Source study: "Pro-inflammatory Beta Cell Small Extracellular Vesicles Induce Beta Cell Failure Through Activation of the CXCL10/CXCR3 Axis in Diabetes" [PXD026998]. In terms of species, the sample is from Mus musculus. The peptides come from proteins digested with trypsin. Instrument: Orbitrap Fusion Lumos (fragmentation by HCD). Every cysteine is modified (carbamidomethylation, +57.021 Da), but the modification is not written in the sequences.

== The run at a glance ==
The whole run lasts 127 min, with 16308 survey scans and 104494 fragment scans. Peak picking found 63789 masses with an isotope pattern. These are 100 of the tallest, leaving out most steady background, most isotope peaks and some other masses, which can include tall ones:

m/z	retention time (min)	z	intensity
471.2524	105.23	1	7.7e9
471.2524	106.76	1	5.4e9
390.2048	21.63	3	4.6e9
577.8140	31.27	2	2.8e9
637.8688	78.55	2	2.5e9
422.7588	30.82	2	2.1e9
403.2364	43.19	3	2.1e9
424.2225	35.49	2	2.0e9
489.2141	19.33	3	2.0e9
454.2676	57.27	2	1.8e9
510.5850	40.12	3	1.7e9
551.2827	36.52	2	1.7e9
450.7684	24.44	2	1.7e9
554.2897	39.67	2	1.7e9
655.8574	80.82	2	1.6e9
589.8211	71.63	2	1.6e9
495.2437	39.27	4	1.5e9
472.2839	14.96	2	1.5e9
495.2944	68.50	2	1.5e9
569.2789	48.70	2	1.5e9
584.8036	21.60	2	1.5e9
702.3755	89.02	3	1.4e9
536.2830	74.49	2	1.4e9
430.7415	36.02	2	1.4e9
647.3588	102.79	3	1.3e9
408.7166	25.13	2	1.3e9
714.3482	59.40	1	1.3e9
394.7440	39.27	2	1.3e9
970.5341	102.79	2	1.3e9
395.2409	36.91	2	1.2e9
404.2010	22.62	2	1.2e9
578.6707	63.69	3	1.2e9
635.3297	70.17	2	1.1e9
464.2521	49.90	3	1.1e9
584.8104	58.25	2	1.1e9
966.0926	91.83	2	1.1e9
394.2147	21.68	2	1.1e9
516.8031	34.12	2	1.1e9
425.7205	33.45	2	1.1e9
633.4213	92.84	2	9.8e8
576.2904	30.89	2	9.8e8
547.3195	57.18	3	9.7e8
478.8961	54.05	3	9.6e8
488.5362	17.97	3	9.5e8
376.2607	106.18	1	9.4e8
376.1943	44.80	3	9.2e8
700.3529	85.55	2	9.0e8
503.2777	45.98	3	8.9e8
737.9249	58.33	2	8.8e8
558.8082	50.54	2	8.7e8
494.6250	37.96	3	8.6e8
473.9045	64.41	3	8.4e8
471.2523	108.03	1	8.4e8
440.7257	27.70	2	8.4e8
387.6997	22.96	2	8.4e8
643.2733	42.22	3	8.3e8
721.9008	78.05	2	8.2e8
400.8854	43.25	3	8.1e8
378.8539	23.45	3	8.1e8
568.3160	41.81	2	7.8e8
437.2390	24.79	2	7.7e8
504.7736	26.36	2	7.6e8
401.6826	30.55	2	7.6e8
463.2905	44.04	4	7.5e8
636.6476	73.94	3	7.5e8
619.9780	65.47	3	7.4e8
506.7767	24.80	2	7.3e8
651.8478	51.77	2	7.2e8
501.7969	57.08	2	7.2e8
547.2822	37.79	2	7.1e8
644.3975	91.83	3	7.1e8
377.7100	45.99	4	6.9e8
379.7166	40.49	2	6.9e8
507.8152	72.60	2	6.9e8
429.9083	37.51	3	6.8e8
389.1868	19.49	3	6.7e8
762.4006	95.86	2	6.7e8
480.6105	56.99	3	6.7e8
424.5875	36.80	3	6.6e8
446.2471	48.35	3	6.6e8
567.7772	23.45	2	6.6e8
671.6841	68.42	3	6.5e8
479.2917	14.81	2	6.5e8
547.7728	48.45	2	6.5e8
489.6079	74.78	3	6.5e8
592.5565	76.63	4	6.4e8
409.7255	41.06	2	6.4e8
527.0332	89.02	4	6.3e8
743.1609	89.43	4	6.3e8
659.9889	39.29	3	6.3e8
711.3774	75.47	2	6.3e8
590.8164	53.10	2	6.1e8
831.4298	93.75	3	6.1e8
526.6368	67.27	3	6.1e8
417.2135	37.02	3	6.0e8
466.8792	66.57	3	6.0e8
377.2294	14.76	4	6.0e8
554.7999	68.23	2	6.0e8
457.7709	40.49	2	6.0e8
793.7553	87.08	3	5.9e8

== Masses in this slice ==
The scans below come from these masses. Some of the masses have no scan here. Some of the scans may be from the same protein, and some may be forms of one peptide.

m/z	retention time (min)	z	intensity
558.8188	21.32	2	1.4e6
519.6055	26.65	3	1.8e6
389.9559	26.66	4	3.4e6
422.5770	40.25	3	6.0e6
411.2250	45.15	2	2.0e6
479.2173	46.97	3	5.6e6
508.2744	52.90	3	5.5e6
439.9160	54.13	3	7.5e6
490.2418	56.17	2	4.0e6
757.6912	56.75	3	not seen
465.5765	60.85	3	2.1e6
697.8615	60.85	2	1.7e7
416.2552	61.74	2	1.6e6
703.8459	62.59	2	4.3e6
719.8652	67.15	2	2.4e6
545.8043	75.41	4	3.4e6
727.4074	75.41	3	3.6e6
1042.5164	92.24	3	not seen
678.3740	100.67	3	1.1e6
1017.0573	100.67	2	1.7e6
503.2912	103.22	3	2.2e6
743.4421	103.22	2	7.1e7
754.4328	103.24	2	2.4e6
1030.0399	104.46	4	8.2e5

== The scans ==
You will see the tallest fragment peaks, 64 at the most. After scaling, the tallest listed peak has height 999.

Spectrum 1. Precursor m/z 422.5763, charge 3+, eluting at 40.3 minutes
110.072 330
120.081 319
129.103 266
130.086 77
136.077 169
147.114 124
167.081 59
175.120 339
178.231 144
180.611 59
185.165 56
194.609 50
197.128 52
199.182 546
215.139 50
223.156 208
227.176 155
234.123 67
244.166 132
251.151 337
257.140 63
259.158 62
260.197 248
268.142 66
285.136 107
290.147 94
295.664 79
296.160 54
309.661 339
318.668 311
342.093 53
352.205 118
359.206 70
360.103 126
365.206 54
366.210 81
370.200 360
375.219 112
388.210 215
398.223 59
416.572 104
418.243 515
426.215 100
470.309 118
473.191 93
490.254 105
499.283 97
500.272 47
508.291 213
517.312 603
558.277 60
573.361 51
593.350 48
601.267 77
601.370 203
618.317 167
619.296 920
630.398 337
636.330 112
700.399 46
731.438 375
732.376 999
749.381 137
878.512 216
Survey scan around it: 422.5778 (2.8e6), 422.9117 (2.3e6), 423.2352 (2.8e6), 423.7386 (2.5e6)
Ion assignments: y1 +R (175.120); y2 +D (290.147); y3 +K (418.243); y4 +V (517.312); y4²⁺ (259.158); y5 +L (630.398); y6 +T (731.438); y7 +F (878.512); y8²⁺ +H (508.291); b2 +HL (251.151); b3 +H (388.210); b3²⁺ (194.609); b4²⁺ +F (268.142); b5 +T (636.330); b5²⁺ (318.668); y8-H2O²⁺ (499.283); b3-H2O (370.200); b5-H2O (618.317); b5-H2O²⁺ (309.661); a2 (223.156); p-H2O³⁺ (416.572); int TL-H2O (197.128); int TL (215.139); int HF-CO (257.140); int HF (285.136); int LHF (398.223); imm(H) (110.072); imm(F) (120.081)
First choice: HLHFTLVKDR 99%

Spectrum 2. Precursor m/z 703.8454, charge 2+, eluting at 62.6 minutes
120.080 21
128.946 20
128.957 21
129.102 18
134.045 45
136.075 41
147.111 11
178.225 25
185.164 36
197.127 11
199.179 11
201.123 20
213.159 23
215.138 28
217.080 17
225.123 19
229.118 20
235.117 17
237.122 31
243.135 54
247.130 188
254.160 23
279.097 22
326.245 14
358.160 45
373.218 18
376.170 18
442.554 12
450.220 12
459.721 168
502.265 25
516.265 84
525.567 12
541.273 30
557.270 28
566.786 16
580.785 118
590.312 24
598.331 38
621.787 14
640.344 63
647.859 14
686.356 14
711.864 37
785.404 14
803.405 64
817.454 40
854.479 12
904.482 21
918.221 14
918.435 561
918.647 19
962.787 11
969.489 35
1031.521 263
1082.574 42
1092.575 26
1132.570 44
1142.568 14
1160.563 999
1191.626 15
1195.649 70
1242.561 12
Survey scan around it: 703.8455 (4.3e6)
Ion assignments: y1 +D (134.045); y2 +I (247.130); y3 +E (376.170); b2 +RP (254.160); b5 +TGE (541.273); b6 +V (640.344); b7 +Y (803.405); b8 +D (918.435); b8²⁺ (459.721); b9 +I (1031.521); b9²⁺ (516.265); b10 +E (1160.563); b10²⁺ (580.785); y2-H2O (229.118); y3-H2O (358.160); b7-H2O (785.404); a10 (1132.570); int IE-CO (215.138); int IE-H2O (225.123); int IE (243.135); int YD (279.097); imm(Y) (136.075)
First choice: RPTGEVYDIEID 99%

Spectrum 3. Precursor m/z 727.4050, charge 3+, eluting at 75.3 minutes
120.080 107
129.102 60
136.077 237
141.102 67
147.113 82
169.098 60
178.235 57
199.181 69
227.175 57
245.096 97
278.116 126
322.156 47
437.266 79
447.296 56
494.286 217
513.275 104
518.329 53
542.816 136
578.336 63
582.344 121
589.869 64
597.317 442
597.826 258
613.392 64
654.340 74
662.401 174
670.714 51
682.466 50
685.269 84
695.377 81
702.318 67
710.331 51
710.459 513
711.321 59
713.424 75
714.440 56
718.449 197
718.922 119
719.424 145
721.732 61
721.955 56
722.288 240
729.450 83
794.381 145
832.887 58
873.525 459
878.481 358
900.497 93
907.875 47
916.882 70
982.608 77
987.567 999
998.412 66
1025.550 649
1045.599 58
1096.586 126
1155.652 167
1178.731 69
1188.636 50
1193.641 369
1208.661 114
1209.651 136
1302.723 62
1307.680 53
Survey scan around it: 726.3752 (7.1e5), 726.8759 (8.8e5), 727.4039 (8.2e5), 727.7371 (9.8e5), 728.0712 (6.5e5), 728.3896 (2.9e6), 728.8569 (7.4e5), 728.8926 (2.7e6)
Ion assignments: y1 +K (147.113); y4 +TAK (447.296); y5 +A (518.329); y7 +SL (718.449); y8 +C (878.481); y9 +F (1025.550); y9²⁺ (513.275); y10 +A (1096.586); y11 +P (1193.641); y11²⁺ (597.317); y12 +N (1307.680); y12²⁺ (654.340); b6 (710.459); b7 +Y (873.525); b7²⁺ (437.266); b8 +N (987.567); b8²⁺ (494.286); b9²⁺ +P (542.816); b10 +A (1155.652); b10²⁺ (578.336); b11 +F (1302.723); y1-H2O (129.102); b2-NH3²⁺ (120.080); a6 (682.466); p-NH3³⁺ (721.732); int PA-CO (141.102); int PA (169.098); int LL-CO (199.181); int LL (227.175); int YN (278.116); imm(Y) (136.077)
First choice: VRVELLYNPAFCSLATAKK 99%

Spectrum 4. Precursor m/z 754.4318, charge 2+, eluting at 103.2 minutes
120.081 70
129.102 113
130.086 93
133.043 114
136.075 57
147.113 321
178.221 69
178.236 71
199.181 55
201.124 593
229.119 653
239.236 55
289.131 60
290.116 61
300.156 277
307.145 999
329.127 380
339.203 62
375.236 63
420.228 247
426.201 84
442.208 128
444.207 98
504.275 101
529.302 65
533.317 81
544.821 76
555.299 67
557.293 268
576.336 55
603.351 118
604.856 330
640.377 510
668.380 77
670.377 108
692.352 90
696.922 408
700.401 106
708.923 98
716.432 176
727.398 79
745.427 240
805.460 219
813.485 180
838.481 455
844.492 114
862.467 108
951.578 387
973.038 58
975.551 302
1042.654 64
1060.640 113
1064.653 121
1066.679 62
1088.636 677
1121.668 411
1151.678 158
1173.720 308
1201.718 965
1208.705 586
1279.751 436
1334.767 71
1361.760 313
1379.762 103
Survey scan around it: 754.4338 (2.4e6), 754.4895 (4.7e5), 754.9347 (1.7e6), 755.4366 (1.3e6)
Ion assignments: nothing assigned
First choice: none found

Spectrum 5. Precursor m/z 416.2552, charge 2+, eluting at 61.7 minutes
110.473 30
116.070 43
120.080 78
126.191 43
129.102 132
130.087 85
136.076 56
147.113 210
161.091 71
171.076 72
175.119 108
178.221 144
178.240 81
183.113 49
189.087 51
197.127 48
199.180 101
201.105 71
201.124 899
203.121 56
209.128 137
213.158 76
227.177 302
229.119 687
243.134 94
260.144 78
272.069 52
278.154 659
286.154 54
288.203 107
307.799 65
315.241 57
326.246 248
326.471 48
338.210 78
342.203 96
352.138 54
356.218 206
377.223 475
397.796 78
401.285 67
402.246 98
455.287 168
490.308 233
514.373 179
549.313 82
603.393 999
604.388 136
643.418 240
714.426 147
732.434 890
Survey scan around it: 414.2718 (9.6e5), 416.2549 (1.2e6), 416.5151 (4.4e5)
Ion assignments: y1 +K (147.113); y2 +M (278.154); y3 +V (377.223); y4 +L (490.308); y5 +L (603.393); y6 +E (732.434); b2 +VE (229.119); b3 +L (342.203); b4 +L (455.287); y1-H2O (129.102); y1-NH3 (130.087); y2-H2O (260.144); y6-H2O (714.426); a2 (201.124); int LL-CO (199.180); int LV (213.158); int LL (227.177); int EL (243.134); int LLV (326.246); int ELL-H2O (338.210); int ELL (356.218)
First choice: VELLVMK 99%
Protein: 26S proteasome non-ATPase regulatory subunit 13 (Psmd13, Q9WVJ2)

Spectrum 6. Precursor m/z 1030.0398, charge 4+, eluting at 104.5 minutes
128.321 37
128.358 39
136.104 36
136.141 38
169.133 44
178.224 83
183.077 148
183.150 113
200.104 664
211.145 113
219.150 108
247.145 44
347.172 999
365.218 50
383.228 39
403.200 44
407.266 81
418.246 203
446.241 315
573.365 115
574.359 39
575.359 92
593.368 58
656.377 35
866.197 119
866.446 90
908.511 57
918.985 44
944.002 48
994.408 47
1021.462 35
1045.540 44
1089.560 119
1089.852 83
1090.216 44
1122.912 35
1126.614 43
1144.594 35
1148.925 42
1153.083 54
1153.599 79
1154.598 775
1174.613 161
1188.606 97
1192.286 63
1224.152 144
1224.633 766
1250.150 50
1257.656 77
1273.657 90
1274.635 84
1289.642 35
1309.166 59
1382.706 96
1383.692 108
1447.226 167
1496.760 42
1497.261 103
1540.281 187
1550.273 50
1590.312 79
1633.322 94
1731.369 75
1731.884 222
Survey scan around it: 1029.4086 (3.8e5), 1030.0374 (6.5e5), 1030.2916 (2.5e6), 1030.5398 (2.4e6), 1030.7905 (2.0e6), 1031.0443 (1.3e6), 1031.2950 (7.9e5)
Ion assignments: y5 (573.365); y10 (1174.613); y11 +D (1289.642); y20²⁺ (1153.083); y21²⁺ +A (1188.606); y23²⁺ +VA (1273.657); y24²⁺ +A (1309.166); y25²⁺ +F (1382.706); y26²⁺ +E (1447.226); y27²⁺ +V (1496.760); y28²⁺ +S (1540.281); y30²⁺ +SV (1633.322); y32²⁺ +PV (1731.369); y32³⁺ (1154.598); y33³⁺ +L (1192.286); y34³⁺ +P (1224.633); b2 +AQ (200.104); b3 +F (347.172); b4 +V (446.241); b6 +PL (656.377); b35³⁺ (1257.656); b2-NH3 (183.077); a4 (418.246); int PL-CO (183.150); int PL (211.145); int FV-CO (219.150); int FV (247.145); int PVSV (383.228); int VPLP (407.266); int PLPVSV (593.368); y27²⁺ iso1 (1497.261); y32²⁺ iso1 (1731.884)
First choice: AQFVPLPVSVSVEFAVAATDCIAKEVVDPTKCN[Deamidated]LLAEK 85%

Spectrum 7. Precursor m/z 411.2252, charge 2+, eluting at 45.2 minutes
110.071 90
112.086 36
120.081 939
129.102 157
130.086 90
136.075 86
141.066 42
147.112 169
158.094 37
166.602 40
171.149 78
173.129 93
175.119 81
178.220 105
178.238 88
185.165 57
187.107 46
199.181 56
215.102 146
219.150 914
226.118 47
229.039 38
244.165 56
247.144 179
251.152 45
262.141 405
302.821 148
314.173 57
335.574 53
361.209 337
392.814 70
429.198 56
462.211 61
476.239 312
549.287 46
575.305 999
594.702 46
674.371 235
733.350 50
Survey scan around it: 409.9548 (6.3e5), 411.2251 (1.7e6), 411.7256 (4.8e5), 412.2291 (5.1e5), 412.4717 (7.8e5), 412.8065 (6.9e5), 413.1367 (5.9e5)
Ion assignments: y1 +K (147.112); y2 +D (262.141); y3 +V (361.209); y4 +D (476.239); y5 +V (575.305); y6 +V (674.371); b2 +FV (247.144); y1-H2O (129.102); y1-NH3 (130.086); a2 (219.150); int VD-CO (187.107); int VD (215.102); int VVD (314.173); int VDVD (429.198); imm(F) (120.081)
First choice: FVVDVDK 99%
Protein: 26S proteasome regulatory subunit 8 (Psmc5, P62196)

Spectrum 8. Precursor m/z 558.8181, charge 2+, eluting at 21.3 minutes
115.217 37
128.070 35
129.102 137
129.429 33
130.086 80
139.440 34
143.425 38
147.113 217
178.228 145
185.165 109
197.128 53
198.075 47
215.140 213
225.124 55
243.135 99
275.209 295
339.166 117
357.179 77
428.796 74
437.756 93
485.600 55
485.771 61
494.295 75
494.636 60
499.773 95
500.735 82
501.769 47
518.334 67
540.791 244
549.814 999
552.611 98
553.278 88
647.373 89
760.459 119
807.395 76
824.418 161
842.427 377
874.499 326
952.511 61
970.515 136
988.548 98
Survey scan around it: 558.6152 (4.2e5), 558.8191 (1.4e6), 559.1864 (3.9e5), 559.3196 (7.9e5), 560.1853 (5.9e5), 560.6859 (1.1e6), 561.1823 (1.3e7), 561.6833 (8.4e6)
Ion assignments: y1 +K (147.113); y2 +K (275.209); y4 +KD (518.334); y5 +E (647.373); y6 +L (760.459); y7 +N (874.499); y7²⁺ (437.756); y8²⁺ +L (494.295); b2 +EL (243.135); b3 +N (357.179); b7 (842.427); b8 +K (970.515); b8²⁺ (485.771); y1-H2O (129.102); y1-NH3 (130.086); b2-H2O (225.124); b3-H2O (339.166); b7-H2O (824.418); b8-H2O (952.511); a2 (215.140); p-H2O²⁺ (549.814)
First choice: ELNLEKDKK 99%

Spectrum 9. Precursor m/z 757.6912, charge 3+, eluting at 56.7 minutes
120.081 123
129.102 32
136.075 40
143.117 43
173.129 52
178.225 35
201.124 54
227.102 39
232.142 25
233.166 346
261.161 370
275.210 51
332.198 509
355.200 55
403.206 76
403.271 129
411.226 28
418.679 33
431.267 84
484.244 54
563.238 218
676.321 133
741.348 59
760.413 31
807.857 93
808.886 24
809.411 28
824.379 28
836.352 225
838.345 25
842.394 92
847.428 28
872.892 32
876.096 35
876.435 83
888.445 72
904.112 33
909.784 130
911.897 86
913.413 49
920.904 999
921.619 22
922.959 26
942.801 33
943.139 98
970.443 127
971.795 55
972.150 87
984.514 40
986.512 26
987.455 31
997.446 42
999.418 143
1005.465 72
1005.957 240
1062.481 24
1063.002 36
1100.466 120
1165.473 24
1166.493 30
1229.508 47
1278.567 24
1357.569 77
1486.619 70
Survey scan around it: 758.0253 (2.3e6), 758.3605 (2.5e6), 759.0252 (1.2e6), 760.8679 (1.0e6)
Ion assignments: y2 +GR (232.142); y4 +GN (403.206); y5 +C (563.238); y6 +I (676.321); y7 +C (836.352); y7²⁺ (418.679); y8 +Y (999.418); y9 +T (1100.466); y10 +E (1229.508); y11 +Q (1357.569); y12 +E (1486.619); y13²⁺ +K (807.857); y15²⁺ +PE (920.904); y16²⁺ +V (970.443); y17²⁺ +A (1005.957); b2 +FL (261.161); b3 +A (332.198); b4 +V (431.267); y15-H2O²⁺ (911.897); y17-NH3²⁺ (997.446); a2 (233.166); a4 (403.271); int PE (227.102); int PEK (355.200); int PEKE (484.244); int PEKEQE (741.348); imm(F) (120.081); imm(Y) (136.075)
First choice: FLAVPEKEQETYCICGNGR 99%

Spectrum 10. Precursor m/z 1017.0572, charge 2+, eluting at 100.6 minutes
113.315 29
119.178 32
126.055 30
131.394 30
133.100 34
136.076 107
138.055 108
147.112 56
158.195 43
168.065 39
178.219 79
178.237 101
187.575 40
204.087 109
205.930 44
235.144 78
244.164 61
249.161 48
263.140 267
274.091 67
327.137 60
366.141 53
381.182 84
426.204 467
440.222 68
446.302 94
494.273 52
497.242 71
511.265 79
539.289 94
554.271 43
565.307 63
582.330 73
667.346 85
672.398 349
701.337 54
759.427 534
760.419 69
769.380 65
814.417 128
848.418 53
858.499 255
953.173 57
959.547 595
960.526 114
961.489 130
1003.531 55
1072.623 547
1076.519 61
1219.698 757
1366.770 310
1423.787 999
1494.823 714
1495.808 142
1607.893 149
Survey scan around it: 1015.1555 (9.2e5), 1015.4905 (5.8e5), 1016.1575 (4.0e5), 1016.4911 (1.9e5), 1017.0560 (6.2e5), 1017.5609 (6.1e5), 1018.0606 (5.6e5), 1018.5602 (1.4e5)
Ion assignments: y1 +K (147.112); y4 +SVL (446.302); y6 +PE (672.398); y7 +S (759.427); y8 +V (858.499); y9 +T (959.547); y10 +L (1072.623); y11 +F (1219.698); y12 +F (1366.770); y13 +G (1423.787); y14 +A (1494.823); y15 +I (1607.893); b2 +VY (263.140); b3 +Y (426.204); b4 +I (539.289); b6 +AG (667.346); b7 +F (814.417); b8 +F (961.489); a2 (235.144); int YY (327.137); int YYI (440.222); imm(Y) (136.076)
First choice: VYYIAGFFLTVSPESVLK 99%
Protein: Adenosine kinase (Adk, P55264)

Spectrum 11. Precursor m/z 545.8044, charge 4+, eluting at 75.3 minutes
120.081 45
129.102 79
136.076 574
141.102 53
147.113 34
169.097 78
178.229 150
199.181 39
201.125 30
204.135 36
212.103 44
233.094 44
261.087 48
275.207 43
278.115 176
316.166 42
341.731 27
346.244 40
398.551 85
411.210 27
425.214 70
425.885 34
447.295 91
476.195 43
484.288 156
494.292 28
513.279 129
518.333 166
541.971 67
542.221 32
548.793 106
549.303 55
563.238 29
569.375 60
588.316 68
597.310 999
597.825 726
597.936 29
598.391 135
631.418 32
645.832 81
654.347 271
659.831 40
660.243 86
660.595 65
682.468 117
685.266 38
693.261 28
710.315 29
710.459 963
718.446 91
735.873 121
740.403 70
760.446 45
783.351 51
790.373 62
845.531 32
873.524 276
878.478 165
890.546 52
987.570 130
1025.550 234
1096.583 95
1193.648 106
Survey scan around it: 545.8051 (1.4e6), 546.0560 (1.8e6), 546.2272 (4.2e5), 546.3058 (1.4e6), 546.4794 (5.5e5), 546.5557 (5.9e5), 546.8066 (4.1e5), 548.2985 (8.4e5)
The same neutral mass as scan 3, in a different charge state and at about the same time. Recurring here: that scan's y5, y7, y8, y9, y9²⁺, y10, y11 and y12²⁺.
Ion assignments: y1 +K (147.113); y2 +K (275.207); y3 +A (346.244); y4 +T (447.295); y5 +A (518.333); y6 +L (631.418); y7 +S (718.446); y8 +C (878.478); y9 +F (1025.550); y9²⁺ (513.279); y10 +A (1096.583); y10²⁺ (548.793); y11 +P (1193.648); y11³⁺ (398.551); y12²⁺ +N (654.347); y13²⁺ +Y (735.873); b4 (484.288); b6 +LL (710.459); b7 +Y (873.524); b8 +N (987.570); b8²⁺ (494.292); y1-H2O (129.102); y11-H2O²⁺ (588.316); y12-NH3²⁺ (645.832); b2-NH3²⁺ (120.081); a6 (682.468); a7 (845.531); int PA-CO (141.102); int PA (169.097); int SL (201.125); int NP (212.103); int YN (278.115); int PAF (316.166); int PAFC (476.195); imm(Y) (136.076)
First choice: VRVELLYNPAFCSLATAKK 99%

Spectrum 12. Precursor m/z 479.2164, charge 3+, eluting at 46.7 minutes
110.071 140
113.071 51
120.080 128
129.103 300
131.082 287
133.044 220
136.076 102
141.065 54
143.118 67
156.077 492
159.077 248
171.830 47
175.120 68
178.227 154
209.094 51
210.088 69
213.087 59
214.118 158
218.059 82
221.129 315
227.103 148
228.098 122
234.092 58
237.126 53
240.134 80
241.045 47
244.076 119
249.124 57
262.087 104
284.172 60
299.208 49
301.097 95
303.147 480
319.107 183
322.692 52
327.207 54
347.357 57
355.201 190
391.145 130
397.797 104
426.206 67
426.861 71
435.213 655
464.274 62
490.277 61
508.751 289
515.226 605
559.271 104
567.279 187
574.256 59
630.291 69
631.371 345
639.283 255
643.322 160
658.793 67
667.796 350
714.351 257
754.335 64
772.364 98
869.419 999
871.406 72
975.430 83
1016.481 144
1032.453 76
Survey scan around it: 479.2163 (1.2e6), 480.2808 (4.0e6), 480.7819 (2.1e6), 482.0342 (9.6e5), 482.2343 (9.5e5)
Ion assignments: y1 +H (156.077); y2 +F (303.147); y4 +PD (515.226); y5 +K (643.322); y6 +E (772.364); y7 +P (869.419); y7²⁺ (435.213); y8 +F (1016.481); y8²⁺ (508.751); y9²⁺ +T (559.271); y10²⁺ +C (639.283); y11²⁺ +G (667.796); b2 +TG (159.077); b3 +C (319.107); y7-H2O²⁺ (426.206); y11-H2O²⁺ (658.793); b2-H2O (141.065); b3-H2O (301.097); a2 (131.082); int PE-H2O (209.094); int PD (213.087); int GC (218.059); int TF-CO (221.129); int PE (227.103); int CT-CO (234.092); int CT-H2O (244.076); int TF (249.124); int CT (262.087); int PEK (355.201); int PEKPD (567.279); int PEKPDF (714.351); imm(H) (110.071); imm(F) (120.080); imm(C(cam)) (133.044)
First choice: TGCTFPEKPDFH 99%
Protein: Adenosine kinase (Adk, P55264)

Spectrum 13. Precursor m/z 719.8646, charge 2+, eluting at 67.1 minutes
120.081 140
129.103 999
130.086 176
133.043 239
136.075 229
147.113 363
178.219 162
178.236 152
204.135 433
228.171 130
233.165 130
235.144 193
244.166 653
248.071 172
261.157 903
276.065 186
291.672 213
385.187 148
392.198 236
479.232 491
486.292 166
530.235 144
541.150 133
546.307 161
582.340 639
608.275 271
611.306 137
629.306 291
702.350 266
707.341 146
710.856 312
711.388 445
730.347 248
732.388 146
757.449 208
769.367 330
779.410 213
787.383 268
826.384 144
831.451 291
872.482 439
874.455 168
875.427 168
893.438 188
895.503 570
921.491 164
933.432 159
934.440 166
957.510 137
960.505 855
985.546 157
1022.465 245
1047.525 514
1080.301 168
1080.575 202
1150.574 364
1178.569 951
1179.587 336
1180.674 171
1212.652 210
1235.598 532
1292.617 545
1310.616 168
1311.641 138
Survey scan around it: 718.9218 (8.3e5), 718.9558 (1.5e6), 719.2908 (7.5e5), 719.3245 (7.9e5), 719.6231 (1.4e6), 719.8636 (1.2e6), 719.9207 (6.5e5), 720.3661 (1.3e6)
Ion assignments: y1 +K (147.113); y2 +G (204.135); y4 +MG (392.198); y5 +S (479.232); y6 +E (608.275); y7 +V (707.341); y9 +EW (1022.465); b2 +FL (261.157); b4 +RE (546.307); b5 +W (732.388); b6 +V (831.451); b7 +E (960.505); b8 +S (1047.525); b9 +M (1178.569); b10 +G (1235.598); b11 +G (1292.617); y1-H2O (129.103); y1-NH3 (130.086); a2 (233.165); a9 (1150.574); p-H2O²⁺ (710.856); imm(F) (120.081)
First choice: FLREWVESMGGK 99%
Protein: Hsc70-interacting protein (St13, Q99L47)

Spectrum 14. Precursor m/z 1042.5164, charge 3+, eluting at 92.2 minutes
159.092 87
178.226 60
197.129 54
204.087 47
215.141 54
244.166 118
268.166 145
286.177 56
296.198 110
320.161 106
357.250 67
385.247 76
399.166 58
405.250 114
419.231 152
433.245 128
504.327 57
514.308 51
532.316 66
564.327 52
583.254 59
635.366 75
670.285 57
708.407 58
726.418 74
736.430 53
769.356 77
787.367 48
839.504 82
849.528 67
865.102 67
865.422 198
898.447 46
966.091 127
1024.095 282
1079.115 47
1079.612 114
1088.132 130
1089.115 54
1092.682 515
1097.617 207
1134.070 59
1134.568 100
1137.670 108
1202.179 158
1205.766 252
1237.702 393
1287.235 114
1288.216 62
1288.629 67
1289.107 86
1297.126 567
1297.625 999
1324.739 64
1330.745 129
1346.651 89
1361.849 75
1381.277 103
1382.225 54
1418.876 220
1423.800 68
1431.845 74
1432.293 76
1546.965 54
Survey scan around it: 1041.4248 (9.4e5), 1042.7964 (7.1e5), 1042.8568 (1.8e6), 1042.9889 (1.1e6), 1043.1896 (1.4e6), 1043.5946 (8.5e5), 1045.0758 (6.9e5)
Ion assignments: y5 (564.327); y6 +A (635.366); y20²⁺ (1134.070); y23²⁺ +PN[Deamidated]D (1297.625); b2 +IT (215.141); b3 +A (286.177); b4 +F (433.245); b5 +V (532.316); y23-H2O²⁺ (1288.629); y23-NH3²⁺ (1289.107); b2-H2O (197.129); b3-H2O (268.166); b5-H2O (514.308); b9-H2O (898.447); a4 (405.250); int TAF (320.161); int TAFV (419.231); y20²⁺ iso1 (1134.568)
First choice: ITAFVPN[Deamidated]DGCLNFIEENDEVLVAGFGRK 35%; alternatively ITAFVPNDGCLN[Deamidated]FIEENDEVLVAGFGRK 20%; alternatively ITAFVPNDGCLNFIEEN[Deamidated]DEVLVAGFGRK 15%; alternatively ITAFVPNDGCLNFIEENDEVLVAGFGRK with an M+1 precursor 10%
Protein: Small ribosomal subunit protein uS12 (Rps23, P62267)

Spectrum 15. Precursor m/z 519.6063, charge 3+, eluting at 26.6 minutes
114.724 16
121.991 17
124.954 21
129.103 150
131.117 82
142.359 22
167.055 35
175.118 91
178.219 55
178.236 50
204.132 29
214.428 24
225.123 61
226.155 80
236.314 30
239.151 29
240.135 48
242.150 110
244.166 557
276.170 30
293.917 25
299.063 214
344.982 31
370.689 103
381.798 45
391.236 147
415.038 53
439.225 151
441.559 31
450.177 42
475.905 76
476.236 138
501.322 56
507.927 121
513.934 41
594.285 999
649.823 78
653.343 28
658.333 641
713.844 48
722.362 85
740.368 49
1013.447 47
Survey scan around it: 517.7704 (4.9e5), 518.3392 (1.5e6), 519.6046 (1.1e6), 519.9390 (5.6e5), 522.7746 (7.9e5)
Ion assignments: y1 +R (175.118); y3 +CD (450.177); y10²⁺ (594.285); y11²⁺ +K (658.333); y11³⁺ (439.225); y12²⁺ +Q (722.362); b2 +LQ (242.150); y11-NH3²⁺ (649.823); y12-NH3²⁺ (713.844); b2-NH3 (225.123); p-NH3³⁺ (513.934); int KP (226.155)
First choice: LQKPNAAIRDCDR 90%
Protein: Hsc70-interacting protein (St13, Q99L47)

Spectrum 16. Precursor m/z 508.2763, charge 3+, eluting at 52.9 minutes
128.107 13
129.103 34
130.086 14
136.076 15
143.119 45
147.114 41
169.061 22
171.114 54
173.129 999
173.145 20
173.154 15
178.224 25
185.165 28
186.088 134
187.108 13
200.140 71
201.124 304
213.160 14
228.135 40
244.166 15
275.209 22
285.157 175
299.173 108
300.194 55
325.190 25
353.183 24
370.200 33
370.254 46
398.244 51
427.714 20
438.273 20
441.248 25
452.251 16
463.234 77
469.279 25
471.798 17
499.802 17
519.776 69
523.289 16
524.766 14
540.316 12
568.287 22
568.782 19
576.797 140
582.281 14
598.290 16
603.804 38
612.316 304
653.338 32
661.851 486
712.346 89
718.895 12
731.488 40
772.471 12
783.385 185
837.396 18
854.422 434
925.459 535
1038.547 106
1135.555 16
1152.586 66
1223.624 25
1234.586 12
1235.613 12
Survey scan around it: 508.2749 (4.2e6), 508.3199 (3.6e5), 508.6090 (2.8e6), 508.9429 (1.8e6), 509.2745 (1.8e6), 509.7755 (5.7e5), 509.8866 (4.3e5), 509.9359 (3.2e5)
Ion assignments: y1 +K (147.114); y2 +K (275.209); y3 +Y (438.273); y5 +NC (712.346); y6 +A (783.385); y7 +A (854.422); y7²⁺ (427.714); y8 +A (925.459); y8²⁺ (463.234); y9 +L (1038.547); y9²⁺ (519.776); y10 +N (1152.586); y10²⁺ (576.797); y11 +A (1223.624); y11²⁺ (612.316); y12²⁺ +V (661.851); b2 +SL (201.124); b3 +V (300.194); y1-H2O (129.103); y1-NH3 (130.086); y7-NH3 (837.396); y10-NH3 (1135.555); y10-NH3²⁺ (568.287); y11-NH3²⁺ (603.804); y12-NH3²⁺ (653.338); a2 (173.129); int VA-CO (143.119); int VA (171.114); int LV-CO (185.165); int AN (186.088); int NL-CO (200.140); int LV (213.160); int NL (228.135); int VAN (285.157); int ANL (299.173); int LVAN (398.244); imm(Y) (136.076)
First choice: SLVANLAAANCYKK 99%
Protein: Adenosine kinase (Adk, P55264)

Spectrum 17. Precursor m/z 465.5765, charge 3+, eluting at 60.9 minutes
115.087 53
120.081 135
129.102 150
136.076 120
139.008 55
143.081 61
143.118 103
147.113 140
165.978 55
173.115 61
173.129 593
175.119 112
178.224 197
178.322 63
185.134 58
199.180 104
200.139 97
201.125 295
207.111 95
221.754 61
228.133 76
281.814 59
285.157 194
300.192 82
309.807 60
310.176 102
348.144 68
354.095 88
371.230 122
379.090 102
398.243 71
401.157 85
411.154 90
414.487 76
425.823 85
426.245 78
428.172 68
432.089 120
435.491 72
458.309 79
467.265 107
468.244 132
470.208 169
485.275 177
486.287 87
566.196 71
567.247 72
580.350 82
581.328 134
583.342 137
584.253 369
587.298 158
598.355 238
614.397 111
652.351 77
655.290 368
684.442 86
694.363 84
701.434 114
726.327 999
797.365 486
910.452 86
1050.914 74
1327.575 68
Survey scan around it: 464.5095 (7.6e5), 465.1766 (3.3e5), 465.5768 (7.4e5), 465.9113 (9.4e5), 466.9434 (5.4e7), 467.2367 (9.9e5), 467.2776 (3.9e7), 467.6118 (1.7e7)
Against scan 16, the neutral mass is about 128.10 Da lighter. Recurring here: that scan's b2, b3 and y1. Moved by the same mass: that scan's y3 to 310.176 (y2 here), y5 to 584.253 (y4 here), y6 to 655.290 (y5 here), y7 to 726.327 (y6 here), y8 to 797.365 (y7 here).
Ion assignments: y1 +K (147.113); y2 +Y (310.176); y3 +C (470.208); y4 +N (584.253); y5 +A (655.290); y6 +A (726.327); y7 +A (797.365); y8 +L (910.452); b2 +SL (201.125); b3 +V (300.192); b4 +A (371.230); b5 +N (485.275); b6 +L (598.355); y1-H2O (129.102); b5-H2O (467.265); b5-NH3 (468.244); b6-H2O (580.350); b6-NH3 (581.328); a2 (173.129); int AA-CO (115.087); int AA (143.081); int NL-CO (200.139); int NL (228.133); int VAN (285.157); int LVAN (398.243); imm(Y) (136.076)
First choice: SLVANLAAANCYK 99%
Protein: Adenosine kinase (Adk, P55264)

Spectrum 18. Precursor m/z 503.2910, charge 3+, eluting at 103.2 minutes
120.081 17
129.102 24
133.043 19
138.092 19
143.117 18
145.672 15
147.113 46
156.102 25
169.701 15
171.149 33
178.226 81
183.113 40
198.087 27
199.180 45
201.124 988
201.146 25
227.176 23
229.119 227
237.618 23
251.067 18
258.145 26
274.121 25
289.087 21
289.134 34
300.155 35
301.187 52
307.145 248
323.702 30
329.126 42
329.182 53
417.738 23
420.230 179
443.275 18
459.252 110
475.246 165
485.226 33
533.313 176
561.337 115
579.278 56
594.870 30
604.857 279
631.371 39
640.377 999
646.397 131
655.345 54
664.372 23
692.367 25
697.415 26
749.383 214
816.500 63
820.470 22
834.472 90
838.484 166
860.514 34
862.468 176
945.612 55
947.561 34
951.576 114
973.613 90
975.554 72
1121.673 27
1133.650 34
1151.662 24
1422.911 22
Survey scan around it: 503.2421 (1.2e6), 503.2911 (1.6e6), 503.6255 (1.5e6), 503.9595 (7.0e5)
Ion assignments: nothing assigned
First choice: none found

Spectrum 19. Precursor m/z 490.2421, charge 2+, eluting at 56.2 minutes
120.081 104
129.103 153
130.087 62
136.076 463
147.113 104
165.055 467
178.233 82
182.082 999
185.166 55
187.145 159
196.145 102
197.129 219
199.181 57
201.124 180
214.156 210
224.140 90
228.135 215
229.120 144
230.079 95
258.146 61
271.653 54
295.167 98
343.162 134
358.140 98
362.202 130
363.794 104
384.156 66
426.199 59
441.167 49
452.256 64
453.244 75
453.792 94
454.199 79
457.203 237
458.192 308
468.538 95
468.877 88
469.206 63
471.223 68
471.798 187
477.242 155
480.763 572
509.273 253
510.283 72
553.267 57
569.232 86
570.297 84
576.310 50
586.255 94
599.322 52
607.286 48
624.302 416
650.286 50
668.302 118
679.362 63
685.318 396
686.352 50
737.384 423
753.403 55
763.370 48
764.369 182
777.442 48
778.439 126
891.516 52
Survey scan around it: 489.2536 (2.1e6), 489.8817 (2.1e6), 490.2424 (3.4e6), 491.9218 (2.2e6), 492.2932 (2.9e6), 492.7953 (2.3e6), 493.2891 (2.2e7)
Ion assignments: y1 +Y (182.082); y2 +I (295.167); b2 +VQ (228.135); b4 +ND (457.203); b5 +I (570.297); b6 +D (685.318); b5-NH3 (553.267); int NDI (343.162); int QND (358.140); int NDID (458.192); int QNDI (471.223); imm(Y) (136.076)
First choice: VQNDIDIY 98%

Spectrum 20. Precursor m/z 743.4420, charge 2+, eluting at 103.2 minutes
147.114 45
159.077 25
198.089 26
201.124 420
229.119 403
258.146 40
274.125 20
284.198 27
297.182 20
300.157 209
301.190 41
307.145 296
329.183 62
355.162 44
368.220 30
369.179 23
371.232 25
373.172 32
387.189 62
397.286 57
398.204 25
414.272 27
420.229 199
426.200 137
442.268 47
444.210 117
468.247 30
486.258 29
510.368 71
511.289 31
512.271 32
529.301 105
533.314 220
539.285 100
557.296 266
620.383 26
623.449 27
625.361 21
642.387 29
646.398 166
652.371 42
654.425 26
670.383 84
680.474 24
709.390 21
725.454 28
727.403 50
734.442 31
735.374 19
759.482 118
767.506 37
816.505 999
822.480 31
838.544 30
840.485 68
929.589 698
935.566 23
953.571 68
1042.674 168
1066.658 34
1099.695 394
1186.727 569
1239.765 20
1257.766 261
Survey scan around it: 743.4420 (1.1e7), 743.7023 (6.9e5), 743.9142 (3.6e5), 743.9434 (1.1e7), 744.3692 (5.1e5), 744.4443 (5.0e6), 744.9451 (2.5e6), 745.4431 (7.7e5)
Ion assignments: y1 +K (147.114); y2 +C (307.145); y3 +I (420.229); y4 +L (533.314); y5 +L (646.398); y6 +L (759.482); y7 +G (816.505); y8 +I (929.589); y9 +L (1042.674); y10 +G (1099.695); y11 +S (1186.727); y12 +A (1257.766); b2 +DI (229.119); b3 +A (300.157); b4 +S (387.189); b5 +G (444.210); b6 +L (557.296); b7 +I (670.383); b8 +G (727.403); b9 +L (840.485); b10 +L (953.571); b11 +L (1066.658); y12-H2O (1239.765); y12-H2O²⁺ (620.383); b4-H2O (369.179); b5-H2O (426.200); b6-H2O (539.285); b7-H2O (652.371); b8-H2O (709.390); b9-H2O (822.480); b10-H2O (935.566); a2 (201.124); a6 (529.301); a7 (642.387); p-H2O²⁺ (734.442); int AS (159.077); int SGL (258.146); int IC (274.125); int GLI (284.198); int IASG (329.183); int SGLI (371.232)
First choice: DIASGLIGLLLICK 50%; alternatively DLASGLIGLLLICK 50%

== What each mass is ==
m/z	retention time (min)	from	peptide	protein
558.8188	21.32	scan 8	ELNLEKDKK	-
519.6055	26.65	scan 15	LQKPNAAIRDCDR	St13
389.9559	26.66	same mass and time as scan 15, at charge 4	LQKPNAAIRDCDR	St13
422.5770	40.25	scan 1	HLHFTLVKDR	-
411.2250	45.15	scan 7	FVVDVDK	Psmc5
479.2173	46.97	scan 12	TGCTFPEKPDFH	Adk
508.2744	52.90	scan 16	SLVANLAAANCYKK	Adk
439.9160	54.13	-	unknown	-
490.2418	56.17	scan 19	VQNDIDIY	-
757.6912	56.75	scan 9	FLAVPEKEQETYCICGNGR	-
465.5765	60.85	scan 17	SLVANLAAANCYK	Adk
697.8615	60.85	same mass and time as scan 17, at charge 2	SLVANLAAANCYK	Adk
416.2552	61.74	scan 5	VELLVMK	Psmd13
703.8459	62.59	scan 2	RPTGEVYDIEID	-
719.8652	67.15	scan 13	FLREWVESMGGK	St13
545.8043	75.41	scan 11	VRVELLYNPAFCSLATAKK	-
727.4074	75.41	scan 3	VRVELLYNPAFCSLATAKK	-
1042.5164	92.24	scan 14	ITAFVPN[Deamidated]DGCLNFIEENDEVLVAGFGRK (modification uncertain)	Rps23
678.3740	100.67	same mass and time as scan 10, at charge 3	VYYIAGFFLTVSPESVLK	Adk
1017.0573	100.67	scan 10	VYYIAGFFLTVSPESVLK	Adk
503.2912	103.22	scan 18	unknown	-
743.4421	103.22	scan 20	DIASGLIGLLLICK (I or L uncertain)	-
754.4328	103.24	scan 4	unknown	-
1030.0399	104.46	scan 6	AQFVPLPVSVSVEFAVAATDCIAKEVVDPTKCN[Deamidated]LLAEK	-

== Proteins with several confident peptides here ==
- Scans 10, 12, 16 and 17: 4 peptides of Adenosine kinase (Adk, P55264). These scans cover residues 149-162, 180-197 and 350-361 of its 361 residues.
- Scans 13 and 15: 2 peptides of Hsc70-interacting protein (St13, Q99L47). These scans cover residues 30-41 and 160-172 of its 371 residues.